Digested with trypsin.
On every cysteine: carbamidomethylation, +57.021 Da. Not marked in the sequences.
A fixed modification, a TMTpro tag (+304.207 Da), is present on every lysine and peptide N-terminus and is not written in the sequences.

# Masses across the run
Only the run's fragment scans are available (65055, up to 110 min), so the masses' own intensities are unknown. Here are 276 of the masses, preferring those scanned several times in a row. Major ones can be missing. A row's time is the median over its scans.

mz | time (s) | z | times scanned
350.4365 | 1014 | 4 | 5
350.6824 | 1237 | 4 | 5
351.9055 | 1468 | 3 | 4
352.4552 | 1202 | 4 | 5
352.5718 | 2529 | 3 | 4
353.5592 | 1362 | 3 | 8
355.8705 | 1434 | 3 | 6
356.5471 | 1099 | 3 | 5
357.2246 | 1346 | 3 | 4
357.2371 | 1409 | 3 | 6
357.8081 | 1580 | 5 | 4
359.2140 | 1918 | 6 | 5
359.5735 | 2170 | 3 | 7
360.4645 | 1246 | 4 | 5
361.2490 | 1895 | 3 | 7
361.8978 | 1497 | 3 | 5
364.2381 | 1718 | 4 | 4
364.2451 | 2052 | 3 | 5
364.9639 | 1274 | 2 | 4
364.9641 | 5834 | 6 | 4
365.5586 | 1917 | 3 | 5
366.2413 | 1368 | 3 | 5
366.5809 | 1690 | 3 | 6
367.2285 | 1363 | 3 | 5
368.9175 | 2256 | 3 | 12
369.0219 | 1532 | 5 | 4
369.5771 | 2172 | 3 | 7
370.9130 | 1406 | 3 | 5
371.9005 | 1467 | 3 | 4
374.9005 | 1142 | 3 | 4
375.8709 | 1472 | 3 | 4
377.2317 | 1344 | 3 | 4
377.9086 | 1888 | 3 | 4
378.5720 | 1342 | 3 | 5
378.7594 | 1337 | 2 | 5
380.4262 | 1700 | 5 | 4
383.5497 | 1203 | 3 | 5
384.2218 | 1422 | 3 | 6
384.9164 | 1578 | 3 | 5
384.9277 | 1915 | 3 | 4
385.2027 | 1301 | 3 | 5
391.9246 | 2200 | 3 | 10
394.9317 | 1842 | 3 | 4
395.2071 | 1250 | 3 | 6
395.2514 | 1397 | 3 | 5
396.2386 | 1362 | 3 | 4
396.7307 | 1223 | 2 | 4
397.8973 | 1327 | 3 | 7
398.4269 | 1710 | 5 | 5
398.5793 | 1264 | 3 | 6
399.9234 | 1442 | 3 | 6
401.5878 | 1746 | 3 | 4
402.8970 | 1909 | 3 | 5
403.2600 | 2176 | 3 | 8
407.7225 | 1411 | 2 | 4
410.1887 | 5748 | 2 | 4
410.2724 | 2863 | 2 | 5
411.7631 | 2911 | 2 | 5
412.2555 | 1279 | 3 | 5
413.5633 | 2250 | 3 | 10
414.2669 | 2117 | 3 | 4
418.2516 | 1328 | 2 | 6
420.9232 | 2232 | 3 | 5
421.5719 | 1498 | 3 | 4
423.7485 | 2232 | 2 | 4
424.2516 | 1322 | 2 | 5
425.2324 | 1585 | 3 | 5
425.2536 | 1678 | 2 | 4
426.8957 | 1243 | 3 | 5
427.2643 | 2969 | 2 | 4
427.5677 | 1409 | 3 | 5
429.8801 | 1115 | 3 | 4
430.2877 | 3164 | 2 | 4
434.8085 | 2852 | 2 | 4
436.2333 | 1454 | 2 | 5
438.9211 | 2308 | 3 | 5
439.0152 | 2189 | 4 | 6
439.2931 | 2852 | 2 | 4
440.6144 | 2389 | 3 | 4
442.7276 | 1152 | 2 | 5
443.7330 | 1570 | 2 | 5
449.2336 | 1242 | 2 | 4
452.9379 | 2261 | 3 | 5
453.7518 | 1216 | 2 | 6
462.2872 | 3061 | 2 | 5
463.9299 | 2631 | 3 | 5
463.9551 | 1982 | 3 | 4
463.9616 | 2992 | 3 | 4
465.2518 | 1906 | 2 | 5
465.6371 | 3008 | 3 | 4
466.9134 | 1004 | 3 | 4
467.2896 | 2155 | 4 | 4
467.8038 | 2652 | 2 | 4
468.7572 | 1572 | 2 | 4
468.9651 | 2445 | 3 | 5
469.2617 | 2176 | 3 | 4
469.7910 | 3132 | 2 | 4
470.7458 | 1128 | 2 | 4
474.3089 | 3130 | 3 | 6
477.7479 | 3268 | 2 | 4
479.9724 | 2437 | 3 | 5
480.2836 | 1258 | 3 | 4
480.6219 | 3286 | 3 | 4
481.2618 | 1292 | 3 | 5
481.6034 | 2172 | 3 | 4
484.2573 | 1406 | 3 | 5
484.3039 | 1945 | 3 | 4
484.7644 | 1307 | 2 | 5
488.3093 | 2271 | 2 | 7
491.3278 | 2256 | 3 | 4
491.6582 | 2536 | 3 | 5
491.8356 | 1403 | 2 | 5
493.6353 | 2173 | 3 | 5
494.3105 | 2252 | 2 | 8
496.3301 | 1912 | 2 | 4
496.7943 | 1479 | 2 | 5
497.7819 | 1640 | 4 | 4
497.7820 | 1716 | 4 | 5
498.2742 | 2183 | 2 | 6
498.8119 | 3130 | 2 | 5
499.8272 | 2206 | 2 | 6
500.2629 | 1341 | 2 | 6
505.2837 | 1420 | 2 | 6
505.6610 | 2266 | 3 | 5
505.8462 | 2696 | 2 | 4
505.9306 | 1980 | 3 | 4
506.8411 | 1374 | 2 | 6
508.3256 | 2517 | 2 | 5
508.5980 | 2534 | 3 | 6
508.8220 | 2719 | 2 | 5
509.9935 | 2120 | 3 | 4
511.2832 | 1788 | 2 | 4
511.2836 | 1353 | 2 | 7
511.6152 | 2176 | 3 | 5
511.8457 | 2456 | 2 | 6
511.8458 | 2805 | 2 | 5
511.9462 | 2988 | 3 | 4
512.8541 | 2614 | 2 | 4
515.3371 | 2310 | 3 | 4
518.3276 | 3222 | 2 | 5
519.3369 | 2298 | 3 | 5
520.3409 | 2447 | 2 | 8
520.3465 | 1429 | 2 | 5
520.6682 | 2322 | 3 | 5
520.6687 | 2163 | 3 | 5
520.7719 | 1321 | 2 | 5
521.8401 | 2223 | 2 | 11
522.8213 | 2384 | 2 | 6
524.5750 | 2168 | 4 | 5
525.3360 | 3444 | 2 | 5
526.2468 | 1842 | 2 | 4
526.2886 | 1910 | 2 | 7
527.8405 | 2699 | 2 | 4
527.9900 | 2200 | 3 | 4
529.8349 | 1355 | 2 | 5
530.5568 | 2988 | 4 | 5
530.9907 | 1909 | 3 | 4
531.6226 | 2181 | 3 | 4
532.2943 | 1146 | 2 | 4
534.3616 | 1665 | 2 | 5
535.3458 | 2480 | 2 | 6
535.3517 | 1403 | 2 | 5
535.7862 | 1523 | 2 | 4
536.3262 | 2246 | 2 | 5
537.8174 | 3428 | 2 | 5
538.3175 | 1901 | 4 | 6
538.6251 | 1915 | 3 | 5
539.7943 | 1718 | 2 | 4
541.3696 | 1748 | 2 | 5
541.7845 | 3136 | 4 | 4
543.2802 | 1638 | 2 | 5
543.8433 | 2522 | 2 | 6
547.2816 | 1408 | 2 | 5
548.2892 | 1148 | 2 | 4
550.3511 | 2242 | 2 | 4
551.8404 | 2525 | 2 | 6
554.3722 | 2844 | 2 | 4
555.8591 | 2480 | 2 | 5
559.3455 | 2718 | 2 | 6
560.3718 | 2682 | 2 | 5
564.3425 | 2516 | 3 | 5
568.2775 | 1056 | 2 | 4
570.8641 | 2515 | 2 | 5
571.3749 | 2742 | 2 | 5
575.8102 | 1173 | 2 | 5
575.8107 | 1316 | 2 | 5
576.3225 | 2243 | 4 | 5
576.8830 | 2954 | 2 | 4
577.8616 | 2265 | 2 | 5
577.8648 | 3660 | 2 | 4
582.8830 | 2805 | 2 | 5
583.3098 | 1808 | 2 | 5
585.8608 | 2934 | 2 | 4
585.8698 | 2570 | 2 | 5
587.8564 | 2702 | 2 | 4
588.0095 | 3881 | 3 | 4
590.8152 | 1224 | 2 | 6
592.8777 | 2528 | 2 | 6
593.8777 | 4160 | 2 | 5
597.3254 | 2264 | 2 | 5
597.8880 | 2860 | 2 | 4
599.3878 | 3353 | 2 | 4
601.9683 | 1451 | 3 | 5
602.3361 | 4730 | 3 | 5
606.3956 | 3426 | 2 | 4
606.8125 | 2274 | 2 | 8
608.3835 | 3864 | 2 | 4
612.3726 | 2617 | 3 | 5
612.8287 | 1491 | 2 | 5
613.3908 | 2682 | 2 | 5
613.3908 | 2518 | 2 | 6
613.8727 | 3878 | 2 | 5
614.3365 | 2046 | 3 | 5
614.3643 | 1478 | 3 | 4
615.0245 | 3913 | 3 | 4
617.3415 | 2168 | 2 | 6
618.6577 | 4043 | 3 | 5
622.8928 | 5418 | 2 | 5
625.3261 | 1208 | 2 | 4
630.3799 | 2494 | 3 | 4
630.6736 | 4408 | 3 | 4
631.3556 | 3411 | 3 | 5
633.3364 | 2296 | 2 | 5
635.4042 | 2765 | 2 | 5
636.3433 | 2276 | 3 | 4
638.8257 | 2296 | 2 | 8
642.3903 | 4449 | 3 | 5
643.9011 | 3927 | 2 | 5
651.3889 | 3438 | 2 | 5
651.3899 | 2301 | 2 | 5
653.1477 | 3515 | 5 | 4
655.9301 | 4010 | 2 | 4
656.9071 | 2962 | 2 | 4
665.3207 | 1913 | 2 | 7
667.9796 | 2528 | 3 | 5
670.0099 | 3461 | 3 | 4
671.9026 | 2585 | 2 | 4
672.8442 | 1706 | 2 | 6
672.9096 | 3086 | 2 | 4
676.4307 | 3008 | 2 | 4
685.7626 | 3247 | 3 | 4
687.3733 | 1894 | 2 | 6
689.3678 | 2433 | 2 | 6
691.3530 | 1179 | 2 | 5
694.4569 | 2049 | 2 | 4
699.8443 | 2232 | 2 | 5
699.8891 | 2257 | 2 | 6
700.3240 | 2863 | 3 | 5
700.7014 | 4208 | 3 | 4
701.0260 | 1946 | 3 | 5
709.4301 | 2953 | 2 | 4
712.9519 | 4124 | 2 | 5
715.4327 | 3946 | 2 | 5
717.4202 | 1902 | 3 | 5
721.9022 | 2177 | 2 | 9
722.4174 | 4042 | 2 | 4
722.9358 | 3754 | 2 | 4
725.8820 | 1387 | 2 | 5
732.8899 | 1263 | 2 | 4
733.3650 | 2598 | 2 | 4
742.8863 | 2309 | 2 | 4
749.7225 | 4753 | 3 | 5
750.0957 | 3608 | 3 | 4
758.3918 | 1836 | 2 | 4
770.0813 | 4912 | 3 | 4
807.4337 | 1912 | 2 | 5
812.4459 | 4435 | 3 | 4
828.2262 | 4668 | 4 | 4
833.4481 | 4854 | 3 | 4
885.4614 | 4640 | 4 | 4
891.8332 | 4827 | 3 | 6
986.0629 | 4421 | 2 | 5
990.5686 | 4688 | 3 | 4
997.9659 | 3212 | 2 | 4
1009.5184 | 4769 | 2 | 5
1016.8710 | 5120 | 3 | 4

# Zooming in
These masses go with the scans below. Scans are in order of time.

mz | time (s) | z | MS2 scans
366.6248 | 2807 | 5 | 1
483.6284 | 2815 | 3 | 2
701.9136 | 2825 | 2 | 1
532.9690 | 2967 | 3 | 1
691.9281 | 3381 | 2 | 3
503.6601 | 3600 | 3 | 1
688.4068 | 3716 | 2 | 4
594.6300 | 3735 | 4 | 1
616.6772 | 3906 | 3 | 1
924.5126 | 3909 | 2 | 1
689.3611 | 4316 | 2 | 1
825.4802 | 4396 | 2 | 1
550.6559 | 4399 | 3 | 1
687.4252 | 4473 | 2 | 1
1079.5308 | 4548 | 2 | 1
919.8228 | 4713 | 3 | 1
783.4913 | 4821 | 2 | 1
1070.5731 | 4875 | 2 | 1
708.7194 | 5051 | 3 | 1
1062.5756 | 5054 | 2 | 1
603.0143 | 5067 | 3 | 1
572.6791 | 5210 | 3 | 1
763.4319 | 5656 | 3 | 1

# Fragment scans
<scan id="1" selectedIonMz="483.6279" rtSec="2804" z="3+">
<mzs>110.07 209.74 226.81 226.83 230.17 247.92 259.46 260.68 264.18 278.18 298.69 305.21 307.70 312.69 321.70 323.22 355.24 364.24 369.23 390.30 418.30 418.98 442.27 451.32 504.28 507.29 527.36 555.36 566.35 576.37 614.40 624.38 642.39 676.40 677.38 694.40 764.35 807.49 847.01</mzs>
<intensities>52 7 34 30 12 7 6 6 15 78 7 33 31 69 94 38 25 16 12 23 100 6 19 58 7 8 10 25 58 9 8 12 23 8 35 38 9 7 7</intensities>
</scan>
Rank 1: LHSLQDK (99%)
Annotation: 110.07 (immonium H), 278.18 (b2++), 305.21 (cleaved tag), 312.69 (b3-H2O++), 321.70 (b3++), 369.23 (b4-H2O++), 390.30 (a1), 418.30 (b1), 442.27 (b5++), 451.32 (y1), 507.29 (y6-H2O++), 527.36 (a2), 555.36 (b2), 566.35 (y2), 614.40 (a3), 624.38 (b3-H2O), 642.39 (b3), 676.40 (y3-H2O), 677.38 (y3-NH3), 694.40 (y3), 807.49 (y4)

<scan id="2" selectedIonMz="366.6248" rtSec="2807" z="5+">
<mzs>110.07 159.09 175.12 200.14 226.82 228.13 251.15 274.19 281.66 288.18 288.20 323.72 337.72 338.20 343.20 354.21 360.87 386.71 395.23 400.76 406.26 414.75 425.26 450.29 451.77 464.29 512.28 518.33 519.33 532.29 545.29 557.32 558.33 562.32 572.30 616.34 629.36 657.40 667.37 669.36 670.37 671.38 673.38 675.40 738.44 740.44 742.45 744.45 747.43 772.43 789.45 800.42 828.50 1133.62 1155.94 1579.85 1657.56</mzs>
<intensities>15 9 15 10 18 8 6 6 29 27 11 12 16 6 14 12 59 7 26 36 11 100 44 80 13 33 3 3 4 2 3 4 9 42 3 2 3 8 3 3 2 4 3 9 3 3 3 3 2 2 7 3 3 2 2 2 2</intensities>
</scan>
Rank 1: NRVPGVINIHHLR (99%)
Annotation: 110.07 (immonium H), 175.12 (y1), 200.14 (internal IN-CO), 228.13 (internal IN), 251.15 (internal IH), 281.66 (y4++), 288.18 (b2++), 288.20 (y2), 337.72 (b3++), 338.20 (y5++), 386.71 (y6-NH3++), 395.23 (y6++), 414.75 (b5++), 425.26 (y3), 451.77 (y7++), 464.29 (b6++), 545.29 (y4-NH3), 558.33 (b2-NH3), 562.32 (y4), 657.40 (b3-NH3), 675.40 (y5), 772.43 (y6-NH3), 789.45 (y6), 828.50 (b5)

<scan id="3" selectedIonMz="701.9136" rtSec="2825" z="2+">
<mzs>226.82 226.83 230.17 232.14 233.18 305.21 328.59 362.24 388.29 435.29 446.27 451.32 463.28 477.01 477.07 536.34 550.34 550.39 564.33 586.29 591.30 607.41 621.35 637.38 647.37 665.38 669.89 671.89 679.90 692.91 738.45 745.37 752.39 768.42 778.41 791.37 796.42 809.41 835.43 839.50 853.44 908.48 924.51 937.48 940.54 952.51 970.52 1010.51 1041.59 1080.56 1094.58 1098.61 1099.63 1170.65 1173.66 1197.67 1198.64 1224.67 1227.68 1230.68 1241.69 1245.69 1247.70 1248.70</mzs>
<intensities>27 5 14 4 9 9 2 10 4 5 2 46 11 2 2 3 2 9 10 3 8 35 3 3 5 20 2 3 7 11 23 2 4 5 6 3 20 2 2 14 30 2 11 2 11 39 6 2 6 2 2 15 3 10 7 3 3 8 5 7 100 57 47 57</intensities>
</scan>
Rank 1: GTTTMGVK (99%)
Annotation: 305.21 (cleaved tag), 362.24 (b1), 435.29 (a2), 451.32 (y1), 463.28 (b2), 536.34 (a3), 550.39 (y2), 564.33 (b3), 607.41 (y3), 637.38 (a4), 647.37 (b4-H2O), 665.38 (b4), 692.91 (prec-H2O++), 738.45 (y4), 768.42 (a5), 778.41 (b5-H2O), 796.42 (b5), 835.43 (b6-H2O), 839.50 (y5), 853.44 (b6), 924.51 (a7), 940.54 (y6), 952.51 (b7), 1041.59 (y7)

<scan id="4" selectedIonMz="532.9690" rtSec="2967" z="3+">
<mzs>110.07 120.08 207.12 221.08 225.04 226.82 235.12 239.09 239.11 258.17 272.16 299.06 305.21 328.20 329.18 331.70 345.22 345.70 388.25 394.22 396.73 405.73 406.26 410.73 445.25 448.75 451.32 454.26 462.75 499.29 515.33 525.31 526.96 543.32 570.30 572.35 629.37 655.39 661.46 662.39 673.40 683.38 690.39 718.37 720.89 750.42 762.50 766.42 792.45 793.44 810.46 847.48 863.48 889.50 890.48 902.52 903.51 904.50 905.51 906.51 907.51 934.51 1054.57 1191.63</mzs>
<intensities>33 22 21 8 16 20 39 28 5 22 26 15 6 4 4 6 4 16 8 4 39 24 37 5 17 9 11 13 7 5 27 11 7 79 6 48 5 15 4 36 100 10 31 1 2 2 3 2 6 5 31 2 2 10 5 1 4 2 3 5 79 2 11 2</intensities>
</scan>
Rank 1: THFPHTGGLLGR (99%)
Annotation: 110.07 (immonium H), 120.08 (immonium F), 207.12 (internal PH-CO), 235.12 (internal PH), 239.11 (internal HT), 258.17 (y5++), 272.16 (b2++), 305.21 (cleaved tag), 328.20 (y3-NH3), 329.18 (internal TGGL), 345.22 (y3), 345.70 (b3++), 394.22 (b4++), 396.73 (y8-H2O++), 405.73 (y8++), 406.26 (b1), 445.25 (y9-H2O++), 454.26 (y9++), 462.75 (b5++), 515.33 (y5), 525.31 (b2-H2O), 526.96 (prec-H2O+++), 543.32 (b2), 570.30 (b8++), 572.35 (y6), 655.39 (y7-H2O), 662.39 (a3), 673.40 (y7), 683.38 (b10++), 690.39 (b3), 792.45 (y8-H2O), 793.44 (y8-NH3), 810.46 (y8), 889.50 (y9-H2O), 890.48 (y9-NH3), 907.51 (y9), 1054.57 (y10), 1191.63 (y11)

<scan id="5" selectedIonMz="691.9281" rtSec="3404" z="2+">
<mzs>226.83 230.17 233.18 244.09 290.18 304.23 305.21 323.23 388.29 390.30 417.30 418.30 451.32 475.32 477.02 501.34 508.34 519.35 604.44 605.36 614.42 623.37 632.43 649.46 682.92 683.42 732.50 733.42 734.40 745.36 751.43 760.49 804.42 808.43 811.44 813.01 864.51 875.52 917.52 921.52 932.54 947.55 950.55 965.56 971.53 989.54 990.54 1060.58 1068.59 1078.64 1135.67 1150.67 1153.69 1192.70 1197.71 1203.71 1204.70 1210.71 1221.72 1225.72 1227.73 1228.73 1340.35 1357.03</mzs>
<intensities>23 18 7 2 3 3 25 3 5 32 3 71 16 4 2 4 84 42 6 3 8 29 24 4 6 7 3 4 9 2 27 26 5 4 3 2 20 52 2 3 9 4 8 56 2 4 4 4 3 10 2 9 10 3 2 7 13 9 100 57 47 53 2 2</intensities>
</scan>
Rank 1: ITINGEK (15%); else ITLNEGK (10%); else none of these (75%)
Annotation (top candidate): 305.21 (cleaved tag), 390.30 (a1), 418.30 (b1), 451.32 (y1), 501.34 (b2-H2O), 519.35 (b2), 604.44 (a3), 614.42 (b3-H2O), 632.43 (b3), 682.92 (prec-H2O++), 683.42 (prec-NH3++), 733.42 (y4-H2O), 734.40 (y4-NH3), 751.43 (y4), 864.51 (y5), 932.54 (b6), 947.55 (y6-H2O), 965.56 (y6)

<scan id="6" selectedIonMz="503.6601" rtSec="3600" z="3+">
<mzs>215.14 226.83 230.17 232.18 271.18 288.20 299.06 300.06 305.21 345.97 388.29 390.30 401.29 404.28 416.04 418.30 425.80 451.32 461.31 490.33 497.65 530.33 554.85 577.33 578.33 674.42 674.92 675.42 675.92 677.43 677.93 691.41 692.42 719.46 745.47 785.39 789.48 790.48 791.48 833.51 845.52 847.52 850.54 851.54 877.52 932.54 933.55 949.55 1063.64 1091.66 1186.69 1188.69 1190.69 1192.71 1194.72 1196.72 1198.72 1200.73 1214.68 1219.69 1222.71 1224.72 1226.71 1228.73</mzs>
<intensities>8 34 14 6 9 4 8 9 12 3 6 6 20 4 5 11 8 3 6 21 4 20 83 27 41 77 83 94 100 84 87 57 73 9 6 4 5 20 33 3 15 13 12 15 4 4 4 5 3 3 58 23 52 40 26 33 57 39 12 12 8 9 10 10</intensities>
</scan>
Rank 1: IKEEILR (90%)
Annotation: 271.18 (y2-NH3), 288.20 (y2), 305.21 (cleaved tag), 390.30 (a1), 401.29 (y3), 418.30 (b1), 425.80 (b2++), 490.33 (b3++), 497.65 (prec-H2O+++), 530.33 (y4), 554.85 (b4++)

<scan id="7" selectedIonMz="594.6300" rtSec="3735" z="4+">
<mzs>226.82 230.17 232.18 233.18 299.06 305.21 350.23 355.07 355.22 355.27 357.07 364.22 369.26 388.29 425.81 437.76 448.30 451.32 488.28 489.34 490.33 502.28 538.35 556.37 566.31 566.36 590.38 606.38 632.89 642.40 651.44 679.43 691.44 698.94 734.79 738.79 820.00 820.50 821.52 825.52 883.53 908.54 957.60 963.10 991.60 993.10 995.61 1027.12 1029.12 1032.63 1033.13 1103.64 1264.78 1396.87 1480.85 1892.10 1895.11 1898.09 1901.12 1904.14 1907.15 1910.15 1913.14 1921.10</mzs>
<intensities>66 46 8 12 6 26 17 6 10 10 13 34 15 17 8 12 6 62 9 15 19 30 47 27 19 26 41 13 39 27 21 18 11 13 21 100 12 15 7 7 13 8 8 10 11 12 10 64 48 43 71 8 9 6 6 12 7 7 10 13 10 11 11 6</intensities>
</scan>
Rank 1: KIEGLDKIDK (99%)
Annotation: 305.21 (cleaved tag), 369.26 (b1++), 425.81 (b2++), 451.32 (y1), 490.33 (b3++), 556.37 (y4++), 632.89 (b6++), 642.40 (b9+++), 679.43 (y3), 698.94 (y7++), 820.00 (y9++), 820.50 (y9++ isotope), 963.10 (b9++), 1264.78 (b6), 1396.87 (y7)

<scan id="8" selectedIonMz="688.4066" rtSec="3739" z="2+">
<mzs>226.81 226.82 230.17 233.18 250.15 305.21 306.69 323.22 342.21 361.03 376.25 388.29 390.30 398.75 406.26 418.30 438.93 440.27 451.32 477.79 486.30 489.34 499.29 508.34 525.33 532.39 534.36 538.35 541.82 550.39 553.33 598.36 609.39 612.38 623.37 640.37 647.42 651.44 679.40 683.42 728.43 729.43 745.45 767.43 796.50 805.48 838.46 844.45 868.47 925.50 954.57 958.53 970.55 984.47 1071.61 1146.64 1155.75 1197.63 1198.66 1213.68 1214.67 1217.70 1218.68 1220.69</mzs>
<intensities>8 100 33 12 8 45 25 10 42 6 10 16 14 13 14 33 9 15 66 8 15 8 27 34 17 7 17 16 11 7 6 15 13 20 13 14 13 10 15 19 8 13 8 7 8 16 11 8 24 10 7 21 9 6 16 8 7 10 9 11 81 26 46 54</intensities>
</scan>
Rank 1: TFSIDGK (95%)
Annotation: 305.21 (cleaved tag), 406.26 (b1), 451.32 (y1), 508.34 (y2), 525.33 (a2), 553.33 (b2), 612.38 (a3), 623.37 (y3), 640.37 (b3), 679.40 (prec-H2O++), 805.48 (y5-H2O), 868.47 (b5), 925.50 (b6), 970.55 (y6)

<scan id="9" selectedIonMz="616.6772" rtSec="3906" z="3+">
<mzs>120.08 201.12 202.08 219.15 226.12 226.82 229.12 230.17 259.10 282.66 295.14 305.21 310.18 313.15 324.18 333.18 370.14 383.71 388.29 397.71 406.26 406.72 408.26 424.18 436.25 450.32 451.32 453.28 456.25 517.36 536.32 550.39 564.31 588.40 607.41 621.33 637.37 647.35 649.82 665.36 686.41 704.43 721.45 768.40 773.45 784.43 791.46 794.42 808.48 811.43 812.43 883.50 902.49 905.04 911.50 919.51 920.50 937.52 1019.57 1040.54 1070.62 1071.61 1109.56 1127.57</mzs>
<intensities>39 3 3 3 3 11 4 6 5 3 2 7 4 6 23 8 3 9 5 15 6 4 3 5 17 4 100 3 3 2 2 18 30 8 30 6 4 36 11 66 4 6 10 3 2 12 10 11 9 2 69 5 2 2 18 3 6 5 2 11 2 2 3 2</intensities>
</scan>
Rank 1: MQTFVESNGVK (99%)
Annotation: 120.08 (immonium F), 201.12 (internal VE-CO), 202.08 (internal SN), 229.12 (internal VE), 259.10 (internal SNG), 305.21 (cleaved tag), 408.26 (a1), 436.25 (b1), 451.32 (y1), 536.32 (a2), 550.39 (y2), 564.31 (b2), 607.41 (y3), 637.37 (a3), 647.35 (b3-H2O), 665.36 (b3), 704.43 (y4-NH3), 721.45 (y4), 784.43 (a4), 791.46 (y5-NH3), 794.42 (b4-H2O), 808.48 (y5), 812.43 (b4), 883.50 (a5), 911.50 (b5), 919.51 (y6-H2O), 920.50 (y6-NH3), 937.52 (y6), 1019.57 (y7-NH3), 1040.54 (b6), 1109.56 (b7-H2O), 1127.57 (b7)

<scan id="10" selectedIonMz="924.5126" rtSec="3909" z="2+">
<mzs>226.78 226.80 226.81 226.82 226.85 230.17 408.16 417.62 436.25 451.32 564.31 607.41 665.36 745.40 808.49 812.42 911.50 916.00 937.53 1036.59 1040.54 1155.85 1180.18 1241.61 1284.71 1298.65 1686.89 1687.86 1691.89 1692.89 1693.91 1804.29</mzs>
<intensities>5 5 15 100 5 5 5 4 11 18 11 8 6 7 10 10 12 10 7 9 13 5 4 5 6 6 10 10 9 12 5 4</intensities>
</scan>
Same neutral mass as scan 9, in a different charge state and at about the same time. Shared peaks include that scan's b3, b4, b5, b6, y1, y3, y5 and y6.
Rank 1: MQTFVESNGVK (99%)
Annotation: 436.25 (b1), 451.32 (y1), 564.31 (b2), 607.41 (y3), 665.36 (b3), 808.49 (y5), 812.42 (b4), 911.50 (b5), 916.00 (prec-NH3++), 937.53 (y6), 1036.59 (y7), 1040.54 (b6), 1241.61 (b8), 1284.71 (y9), 1298.65 (b9)

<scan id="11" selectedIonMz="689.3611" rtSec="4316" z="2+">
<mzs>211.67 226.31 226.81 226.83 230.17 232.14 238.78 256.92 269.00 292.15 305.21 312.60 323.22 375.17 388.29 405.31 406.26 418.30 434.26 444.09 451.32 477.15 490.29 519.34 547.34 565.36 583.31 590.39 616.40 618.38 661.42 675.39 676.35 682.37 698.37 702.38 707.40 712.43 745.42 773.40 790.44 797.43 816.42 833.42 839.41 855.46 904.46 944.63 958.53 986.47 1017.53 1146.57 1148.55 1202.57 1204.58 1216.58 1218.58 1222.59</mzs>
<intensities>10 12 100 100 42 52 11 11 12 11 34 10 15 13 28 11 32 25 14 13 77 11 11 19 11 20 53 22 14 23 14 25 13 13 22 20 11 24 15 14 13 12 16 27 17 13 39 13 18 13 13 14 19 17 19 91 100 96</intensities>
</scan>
Rank 1: SFYMALEGR (90%)
Annotation: 232.14 (y2), 305.21 (cleaved tag), 676.35 (y6), 702.38 (b3), 833.42 (b4), 839.41 (y7), 904.46 (b5), 986.47 (y8), 1017.53 (b6), 1146.57 (b7)

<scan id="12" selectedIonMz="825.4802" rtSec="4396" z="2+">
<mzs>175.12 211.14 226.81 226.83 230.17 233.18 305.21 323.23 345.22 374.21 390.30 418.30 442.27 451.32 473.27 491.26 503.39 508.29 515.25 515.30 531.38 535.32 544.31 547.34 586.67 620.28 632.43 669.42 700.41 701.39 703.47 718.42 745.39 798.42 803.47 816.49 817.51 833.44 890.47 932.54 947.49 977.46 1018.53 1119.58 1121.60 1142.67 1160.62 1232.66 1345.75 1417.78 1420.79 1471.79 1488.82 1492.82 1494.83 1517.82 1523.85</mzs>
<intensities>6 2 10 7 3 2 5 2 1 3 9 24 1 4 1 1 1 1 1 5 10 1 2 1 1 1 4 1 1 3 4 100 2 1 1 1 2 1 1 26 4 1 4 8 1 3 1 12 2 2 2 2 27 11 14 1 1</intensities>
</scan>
Rank 1: IITAGGDPLYVAR (99%)
Annotation: 175.12 (y1), 211.14 (internal PL), 305.21 (cleaved tag), 345.22 (y3), 374.21 (internal PLY), 390.30 (a1), 418.30 (b1), 473.27 (internal PLYV), 491.26 (y4-NH3), 503.39 (a2), 508.29 (y4), 531.38 (b2), 544.31 (internal PLYVA), 632.43 (b3), 701.39 (y6-NH3), 703.47 (b4), 718.42 (y6), 817.51 (b6), 890.47 (y8), 932.54 (b7), 947.49 (y9), 1018.53 (y10), 1119.58 (y11), 1142.67 (b9), 1232.66 (y12)

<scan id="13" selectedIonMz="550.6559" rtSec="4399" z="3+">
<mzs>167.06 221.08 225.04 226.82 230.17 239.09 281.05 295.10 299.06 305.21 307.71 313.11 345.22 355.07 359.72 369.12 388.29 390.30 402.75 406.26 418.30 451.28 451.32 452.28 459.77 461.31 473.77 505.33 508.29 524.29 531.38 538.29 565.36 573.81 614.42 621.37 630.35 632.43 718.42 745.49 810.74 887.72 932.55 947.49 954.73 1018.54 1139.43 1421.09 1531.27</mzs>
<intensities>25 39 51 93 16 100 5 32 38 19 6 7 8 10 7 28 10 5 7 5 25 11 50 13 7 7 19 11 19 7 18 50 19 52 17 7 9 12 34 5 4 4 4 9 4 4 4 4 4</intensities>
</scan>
Same neutral mass as scan 12, at another charge and at about the same time. Recurring here: that scan's b2, b3, b7, y3, y4, y6, y9 and y10.
Rank 1: IITAGGDPLYVAR (99%)
Annotation: 305.21 (cleaved tag), 345.22 (y3), 359.72 (y6++), 390.30 (a1), 418.30 (b1), 508.29 (y4), 531.38 (b2), 614.42 (b3-H2O), 621.37 (y5), 632.43 (b3), 718.42 (y6), 932.55 (b7), 947.49 (y9), 1018.54 (y10)

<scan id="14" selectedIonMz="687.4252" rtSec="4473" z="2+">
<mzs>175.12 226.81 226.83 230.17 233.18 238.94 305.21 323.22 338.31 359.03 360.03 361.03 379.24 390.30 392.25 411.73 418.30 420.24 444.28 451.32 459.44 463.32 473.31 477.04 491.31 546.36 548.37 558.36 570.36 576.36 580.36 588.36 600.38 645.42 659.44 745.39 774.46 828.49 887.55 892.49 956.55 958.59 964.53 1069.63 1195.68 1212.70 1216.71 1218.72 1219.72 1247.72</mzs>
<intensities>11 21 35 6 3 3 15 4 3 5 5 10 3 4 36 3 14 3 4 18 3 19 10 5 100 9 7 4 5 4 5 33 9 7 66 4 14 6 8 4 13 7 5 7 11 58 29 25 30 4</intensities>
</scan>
Rank 1: LQVELAQLR (99%)
Annotation: 175.12 (y1), 305.21 (cleaved tag), 390.30 (a1), 418.30 (b1), 546.36 (b2), 600.38 (y5), 645.42 (b3), 774.46 (b4), 828.49 (y7), 887.55 (b5), 956.55 (y8), 958.59 (b6)

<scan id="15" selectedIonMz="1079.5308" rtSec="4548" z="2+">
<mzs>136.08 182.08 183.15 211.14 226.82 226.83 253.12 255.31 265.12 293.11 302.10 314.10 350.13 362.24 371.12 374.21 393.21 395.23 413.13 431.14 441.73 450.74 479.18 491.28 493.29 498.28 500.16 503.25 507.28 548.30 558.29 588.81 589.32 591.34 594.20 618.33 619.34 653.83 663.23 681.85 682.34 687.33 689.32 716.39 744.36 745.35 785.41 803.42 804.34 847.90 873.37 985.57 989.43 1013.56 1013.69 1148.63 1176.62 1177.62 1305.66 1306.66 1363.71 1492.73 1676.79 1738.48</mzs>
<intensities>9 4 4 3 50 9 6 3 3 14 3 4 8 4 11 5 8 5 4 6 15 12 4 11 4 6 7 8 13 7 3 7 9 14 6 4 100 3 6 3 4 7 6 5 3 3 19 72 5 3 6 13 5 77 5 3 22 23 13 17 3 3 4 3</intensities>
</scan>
Rank 1: GEGAPSPIYEGEDSVIAY (99%)
Annotation: 136.08 (immonium Y), 182.08 (y1), 183.15 (internal PI-CO), 211.14 (internal PI), 253.12 (y2), 265.12 (internal YE-CO), 293.11 (internal YE), 302.10 (internal GED), 350.13 (internal YEG), 362.24 (b1), 374.21 (internal PIY), 395.23 (internal PSPI), 431.14 (internal EGED), 479.18 (internal YEGE), 491.28 (b2), 503.25 (internal PIYE), 548.30 (b3), 558.29 (internal PSPIY), 591.34 (a4), 619.34 (b4), 687.33 (internal PSPIYE), 689.32 (internal PIYEGE), 716.39 (b5), 785.41 (b6-H2O), 803.42 (b6), 985.57 (a8), 1013.56 (b8), 1148.63 (a9), 1176.62 (b9), 1177.62 (b9 isotope), 1305.66 (b10), 1306.66 (b10 isotope)

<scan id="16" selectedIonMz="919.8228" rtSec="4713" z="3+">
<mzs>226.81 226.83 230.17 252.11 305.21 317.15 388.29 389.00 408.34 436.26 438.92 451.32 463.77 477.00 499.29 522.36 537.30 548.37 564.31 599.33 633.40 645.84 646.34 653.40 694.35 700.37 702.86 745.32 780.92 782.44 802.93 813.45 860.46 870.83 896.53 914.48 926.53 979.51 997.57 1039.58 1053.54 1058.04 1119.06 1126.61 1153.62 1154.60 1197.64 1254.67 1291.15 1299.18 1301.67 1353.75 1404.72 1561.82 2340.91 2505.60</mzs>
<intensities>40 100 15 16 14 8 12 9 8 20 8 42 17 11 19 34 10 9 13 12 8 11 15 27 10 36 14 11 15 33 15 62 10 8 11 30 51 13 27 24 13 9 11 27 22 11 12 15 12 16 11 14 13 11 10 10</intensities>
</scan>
Rank 1: MTYIIAEAGVNHNGSLEMAK (99%)
Annotation: 252.11 (internal NH), 305.21 (cleaved tag), 436.26 (b1), 451.32 (y1), 522.36 (y2), 537.30 (b2), 645.84 (y9++), 646.34 (y9++ isotope), 653.40 (y3), 694.35 (y10-NH3++), 700.37 (b3), 702.86 (y10++), 782.44 (y4), 813.45 (b4), 926.53 (b5), 979.51 (b16-H2O++), 997.57 (b6), 1039.58 (y7), 1126.61 (b7), 1153.62 (y8), 1197.64 (b8), 1254.67 (b9), 1353.75 (b10), 1404.72 (y10)

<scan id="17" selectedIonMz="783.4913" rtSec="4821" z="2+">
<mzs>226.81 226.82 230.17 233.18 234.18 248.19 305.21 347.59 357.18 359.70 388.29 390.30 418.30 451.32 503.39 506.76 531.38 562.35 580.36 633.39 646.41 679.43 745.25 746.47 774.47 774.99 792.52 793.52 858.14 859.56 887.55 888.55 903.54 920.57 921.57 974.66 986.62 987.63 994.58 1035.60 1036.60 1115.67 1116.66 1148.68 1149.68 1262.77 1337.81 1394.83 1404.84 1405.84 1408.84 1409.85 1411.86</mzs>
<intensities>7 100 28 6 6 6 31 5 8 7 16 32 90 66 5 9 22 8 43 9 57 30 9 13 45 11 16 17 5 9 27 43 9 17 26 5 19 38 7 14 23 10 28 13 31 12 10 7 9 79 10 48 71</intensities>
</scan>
Rank 1: IIDQLVEK (99%)
Annotation: 305.21 (cleaved tag), 357.18 (internal IDQ), 390.30 (a1), 418.30 (b1), 451.32 (y1), 503.39 (a2), 531.38 (b2), 562.35 (y2-H2O), 580.36 (y2), 646.41 (b3), 679.43 (y3), 746.47 (a4), 774.47 (b4), 792.52 (y4), 859.56 (a5), 887.55 (b5), 903.54 (y5-NH3), 920.57 (y5), 986.62 (b6), 1035.60 (y6), 1115.67 (b7), 1148.68 (y7)

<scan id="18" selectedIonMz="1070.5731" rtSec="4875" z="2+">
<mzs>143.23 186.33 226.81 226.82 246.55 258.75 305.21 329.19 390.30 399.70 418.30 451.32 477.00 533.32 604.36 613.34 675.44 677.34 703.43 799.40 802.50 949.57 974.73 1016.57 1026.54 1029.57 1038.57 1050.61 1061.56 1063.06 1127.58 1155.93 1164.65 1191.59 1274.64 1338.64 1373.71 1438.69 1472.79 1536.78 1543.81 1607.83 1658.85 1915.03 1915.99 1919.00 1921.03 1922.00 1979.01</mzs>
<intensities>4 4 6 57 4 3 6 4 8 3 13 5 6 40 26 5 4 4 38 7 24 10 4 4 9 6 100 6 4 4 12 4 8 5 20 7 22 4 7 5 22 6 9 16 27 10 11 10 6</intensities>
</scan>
Rank 1: LDAVVFTGGIGENAAM[Oxidation]VR (99%)
Annotation: 305.21 (cleaved tag), 390.30 (a1), 418.30 (b1), 533.32 (b2), 604.36 (b3), 613.34 (y6-CH4SO), 675.44 (a4), 677.34 (y6), 703.43 (b4), 799.40 (y8-CH4SO), 802.50 (b5), 949.57 (b6), 1026.54 (y11-CH4SO), 1038.57 (prec-CH4SO++), 1050.61 (b7), 1061.56 (prec-H2O++), 1127.58 (y12-CH4SO), 1164.65 (b9), 1274.64 (y13-CH4SO), 1338.64 (y13), 1373.71 (y14-CH4SO), 1472.79 (y15-CH4SO), 1536.78 (y15), 1543.81 (y16-CH4SO), 1607.83 (y16), 1658.85 (y17-CH4SO)

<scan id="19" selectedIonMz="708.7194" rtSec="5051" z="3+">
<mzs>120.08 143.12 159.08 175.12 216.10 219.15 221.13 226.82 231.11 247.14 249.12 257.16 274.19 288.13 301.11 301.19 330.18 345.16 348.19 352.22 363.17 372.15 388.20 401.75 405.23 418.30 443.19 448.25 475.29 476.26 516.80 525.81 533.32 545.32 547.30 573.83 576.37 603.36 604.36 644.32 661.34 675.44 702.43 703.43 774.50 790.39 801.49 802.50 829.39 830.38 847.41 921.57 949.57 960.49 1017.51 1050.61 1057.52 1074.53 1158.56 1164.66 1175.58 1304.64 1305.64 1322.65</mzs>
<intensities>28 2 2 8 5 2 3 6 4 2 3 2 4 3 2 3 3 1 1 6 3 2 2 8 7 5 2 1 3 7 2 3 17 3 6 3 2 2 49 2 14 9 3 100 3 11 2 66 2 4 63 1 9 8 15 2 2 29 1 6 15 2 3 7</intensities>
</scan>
Compared with scan 18, the neutral mass is about 16.00 Da lighter. Shared peaks include scan 18's b1, b2, b3, b4, b5, b6, b7 and b9. Moved by the same mass: scan 18's y6 to 661.34, y13 to 1322.65.
Rank 1: LDAVVFTGGIGENAAMVR (99%)
Annotation: 120.08 (immonium F), 159.08 (internal TG), 175.12 (y1), 216.10 (internal TGG), 219.15 (internal VF-CO), 221.13 (internal FT-CO), 231.11 (internal FT-H2O), 247.14 (internal VF), 249.12 (internal FT), 257.16 (y2-NH3), 274.19 (y2), 301.11 (internal GEN), 330.18 (internal VFT-H2O), 348.19 (internal VFT), 363.17 (internal FTGG), 372.15 (internal GENA), 388.20 (y3-NH3), 405.23 (y3), 418.30 (b1), 476.26 (y4), 533.32 (b2), 547.30 (y5), 576.37 (a3), 604.36 (b3), 644.32 (y6-NH3), 661.34 (y6), 675.44 (a4), 703.43 (b4), 774.50 (a5), 790.39 (y7), 802.50 (b5), 829.39 (y8-H2O), 830.38 (y8-NH3), 847.41 (y8), 921.57 (a6), 949.57 (b6), 960.49 (y9), 1017.51 (y10), 1050.61 (b7), 1057.52 (y11-NH3), 1074.53 (y11), 1158.56 (y12-NH3), 1164.66 (b9), 1175.58 (y12), 1304.64 (y13-H2O), 1305.64 (y13-H2O isotope), 1322.65 (y13)

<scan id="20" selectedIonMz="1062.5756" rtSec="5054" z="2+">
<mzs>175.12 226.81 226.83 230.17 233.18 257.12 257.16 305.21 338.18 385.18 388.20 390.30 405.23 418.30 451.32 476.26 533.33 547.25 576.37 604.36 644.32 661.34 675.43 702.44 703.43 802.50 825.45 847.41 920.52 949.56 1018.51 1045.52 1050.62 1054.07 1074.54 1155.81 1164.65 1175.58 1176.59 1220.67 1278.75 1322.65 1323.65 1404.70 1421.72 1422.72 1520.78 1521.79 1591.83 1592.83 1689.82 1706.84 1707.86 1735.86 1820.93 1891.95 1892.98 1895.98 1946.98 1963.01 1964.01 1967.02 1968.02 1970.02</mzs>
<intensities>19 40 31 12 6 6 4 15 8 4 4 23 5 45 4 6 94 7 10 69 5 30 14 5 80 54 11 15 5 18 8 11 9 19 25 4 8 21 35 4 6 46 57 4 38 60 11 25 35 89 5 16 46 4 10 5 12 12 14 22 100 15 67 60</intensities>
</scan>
Same neutral mass as scan 19, at another charge and at about the same time. Shared peaks include that scan's y1, y3, y4, y6, y8, y11, y12 and y13.
Rank 1: LDAVVFTGGIGENAAMVR (99%)
Annotation: 175.12 (y1), 257.12 (internal NAA), 257.16 (y2-NH3), 305.21 (cleaved tag), 388.20 (y3-NH3), 390.30 (a1), 405.23 (y3), 418.30 (b1), 476.26 (y4), 533.33 (b2), 576.37 (a3), 604.36 (b3), 644.32 (y6-NH3), 661.34 (y6), 675.43 (a4), 703.43 (b4), 802.50 (b5), 847.41 (y8), 949.56 (b6), 1050.62 (b7), 1054.07 (prec-NH3++), 1074.54 (y11), 1164.65 (b9), 1175.58 (y12), 1322.65 (y13), 1323.65 (y13 isotope), 1404.70 (y14-NH3), 1421.72 (y14), 1422.72 (y14 isotope), 1520.78 (y15), 1591.83 (y16), 1689.82 (y17-NH3), 1706.84 (y17)

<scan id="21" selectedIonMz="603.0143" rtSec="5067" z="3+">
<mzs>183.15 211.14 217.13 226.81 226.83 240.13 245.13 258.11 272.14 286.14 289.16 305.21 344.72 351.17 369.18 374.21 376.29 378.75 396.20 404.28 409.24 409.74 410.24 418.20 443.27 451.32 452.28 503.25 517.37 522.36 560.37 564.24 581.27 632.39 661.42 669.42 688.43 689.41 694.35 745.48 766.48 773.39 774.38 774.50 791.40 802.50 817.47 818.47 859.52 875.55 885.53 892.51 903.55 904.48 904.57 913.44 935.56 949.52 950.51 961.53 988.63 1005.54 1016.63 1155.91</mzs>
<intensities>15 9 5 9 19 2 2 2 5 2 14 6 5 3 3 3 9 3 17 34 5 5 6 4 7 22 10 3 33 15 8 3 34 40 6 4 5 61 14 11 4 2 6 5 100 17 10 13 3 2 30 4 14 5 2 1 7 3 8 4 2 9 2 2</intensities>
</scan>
Rank 1: VLN[Deamidated]GITLPIYENR (99%)
Annotation: 183.15 (internal LP-CO), 211.14 (internal LP), 272.14 (y2-NH3), 286.14 (internal LN[Deamidated]G), 289.16 (y2), 305.21 (cleaved tag), 374.21 (internal PIY), 376.29 (a1), 396.20 (y6++), 404.28 (b1), 418.20 (y3), 503.25 (internal PIYE), 517.37 (b2), 564.24 (y4-NH3), 581.27 (y4), 632.39 (b3), 661.42 (a4), 689.41 (b4), 694.35 (y5), 773.39 (y6-H2O), 774.38 (y6-NH3), 774.50 (a5), 791.40 (y6), 802.50 (b5), 875.55 (a6), 885.53 (b6-H2O), 903.55 (b6), 904.48 (y7), 988.63 (a7), 1005.54 (y8), 1016.63 (b7)

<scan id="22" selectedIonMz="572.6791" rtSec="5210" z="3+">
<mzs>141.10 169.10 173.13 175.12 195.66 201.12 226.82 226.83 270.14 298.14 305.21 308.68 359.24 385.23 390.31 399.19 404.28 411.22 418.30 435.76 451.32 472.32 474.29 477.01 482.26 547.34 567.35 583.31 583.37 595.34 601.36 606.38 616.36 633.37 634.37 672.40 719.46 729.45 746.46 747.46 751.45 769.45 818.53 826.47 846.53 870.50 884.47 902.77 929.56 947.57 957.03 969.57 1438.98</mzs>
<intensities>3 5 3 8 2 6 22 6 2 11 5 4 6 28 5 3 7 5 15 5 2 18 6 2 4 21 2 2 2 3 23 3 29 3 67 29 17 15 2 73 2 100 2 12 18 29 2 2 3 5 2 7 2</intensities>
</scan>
Rank 1: IESLVTPAELALR (99%)
Annotation: 141.10 (internal PA-CO), 169.10 (internal PA), 173.13 (internal SL-CO), 175.12 (y1), 201.12 (internal SL), 270.14 (internal TPA), 298.14 (internal PAE), 305.21 (cleaved tag), 359.24 (y3), 385.23 (y7++), 390.31 (a1), 399.19 (internal TPAE), 411.22 (internal PAEL), 418.30 (b1), 435.76 (y8++), 472.32 (y4), 482.26 (internal PAELA), 547.34 (b2), 595.34 (internal PAELAL), 601.36 (y5), 606.38 (a3), 616.36 (b3-H2O), 634.37 (b3), 672.40 (y6), 719.46 (a4), 729.45 (b4-H2O), 747.46 (b4), 751.45 (y7-H2O), 769.45 (y7), 818.53 (a5), 846.53 (b5), 870.50 (y8), 929.56 (b6-H2O), 947.57 (b6), 969.57 (y9)

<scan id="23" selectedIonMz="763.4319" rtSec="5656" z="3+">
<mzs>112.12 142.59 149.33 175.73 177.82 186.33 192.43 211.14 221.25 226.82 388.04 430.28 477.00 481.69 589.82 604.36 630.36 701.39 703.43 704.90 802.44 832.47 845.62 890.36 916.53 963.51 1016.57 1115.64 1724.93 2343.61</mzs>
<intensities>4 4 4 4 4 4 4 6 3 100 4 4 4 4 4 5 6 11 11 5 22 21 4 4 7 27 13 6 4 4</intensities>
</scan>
Rank 1: LEGVEMPLVTLTAAEALAR (99%)
Annotation: 211.14 (internal PL), 430.28 (y4), 604.36 (b3), 630.36 (y6), 701.39 (y7), 703.43 (b4), 802.44 (y8), 832.47 (b5), 963.51 (b6), 1016.57 (y10), 1115.64 (y11), 1724.93 (y17-NH3)

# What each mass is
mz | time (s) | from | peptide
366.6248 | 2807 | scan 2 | NRVPGVINIHHLR
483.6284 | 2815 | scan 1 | LHSLQDK
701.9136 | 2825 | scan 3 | GTTTMGVK
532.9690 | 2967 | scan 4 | THFPHTGGLLGR
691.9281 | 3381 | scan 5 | ITINGEK (only a guess)
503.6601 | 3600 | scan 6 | IKEEILR
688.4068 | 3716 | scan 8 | TFSIDGK
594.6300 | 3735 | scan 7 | KIEGLDKIDK
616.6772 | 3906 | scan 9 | MQTFVESNGVK
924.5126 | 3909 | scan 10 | MQTFVESNGVK
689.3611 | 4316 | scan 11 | SFYMALEGR
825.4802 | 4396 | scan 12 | IITAGGDPLYVAR
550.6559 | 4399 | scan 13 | IITAGGDPLYVAR
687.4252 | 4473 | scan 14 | LQVELAQLR
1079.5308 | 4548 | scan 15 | GEGAPSPIYEGEDSVIAY
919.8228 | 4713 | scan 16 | MTYIIAEAGVNHNGSLEMAK
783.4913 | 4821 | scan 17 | IIDQLVEK
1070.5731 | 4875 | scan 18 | LDAVVFTGGIGENAAM[Oxidation]VR
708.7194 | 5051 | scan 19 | LDAVVFTGGIGENAAMVR
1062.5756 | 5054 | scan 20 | LDAVVFTGGIGENAAMVR
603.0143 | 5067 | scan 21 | VLN[Deamidated]GITLPIYENR
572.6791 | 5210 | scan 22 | IESLVTPAELALR
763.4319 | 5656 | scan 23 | LEGVEMPLVTLTAAEALAR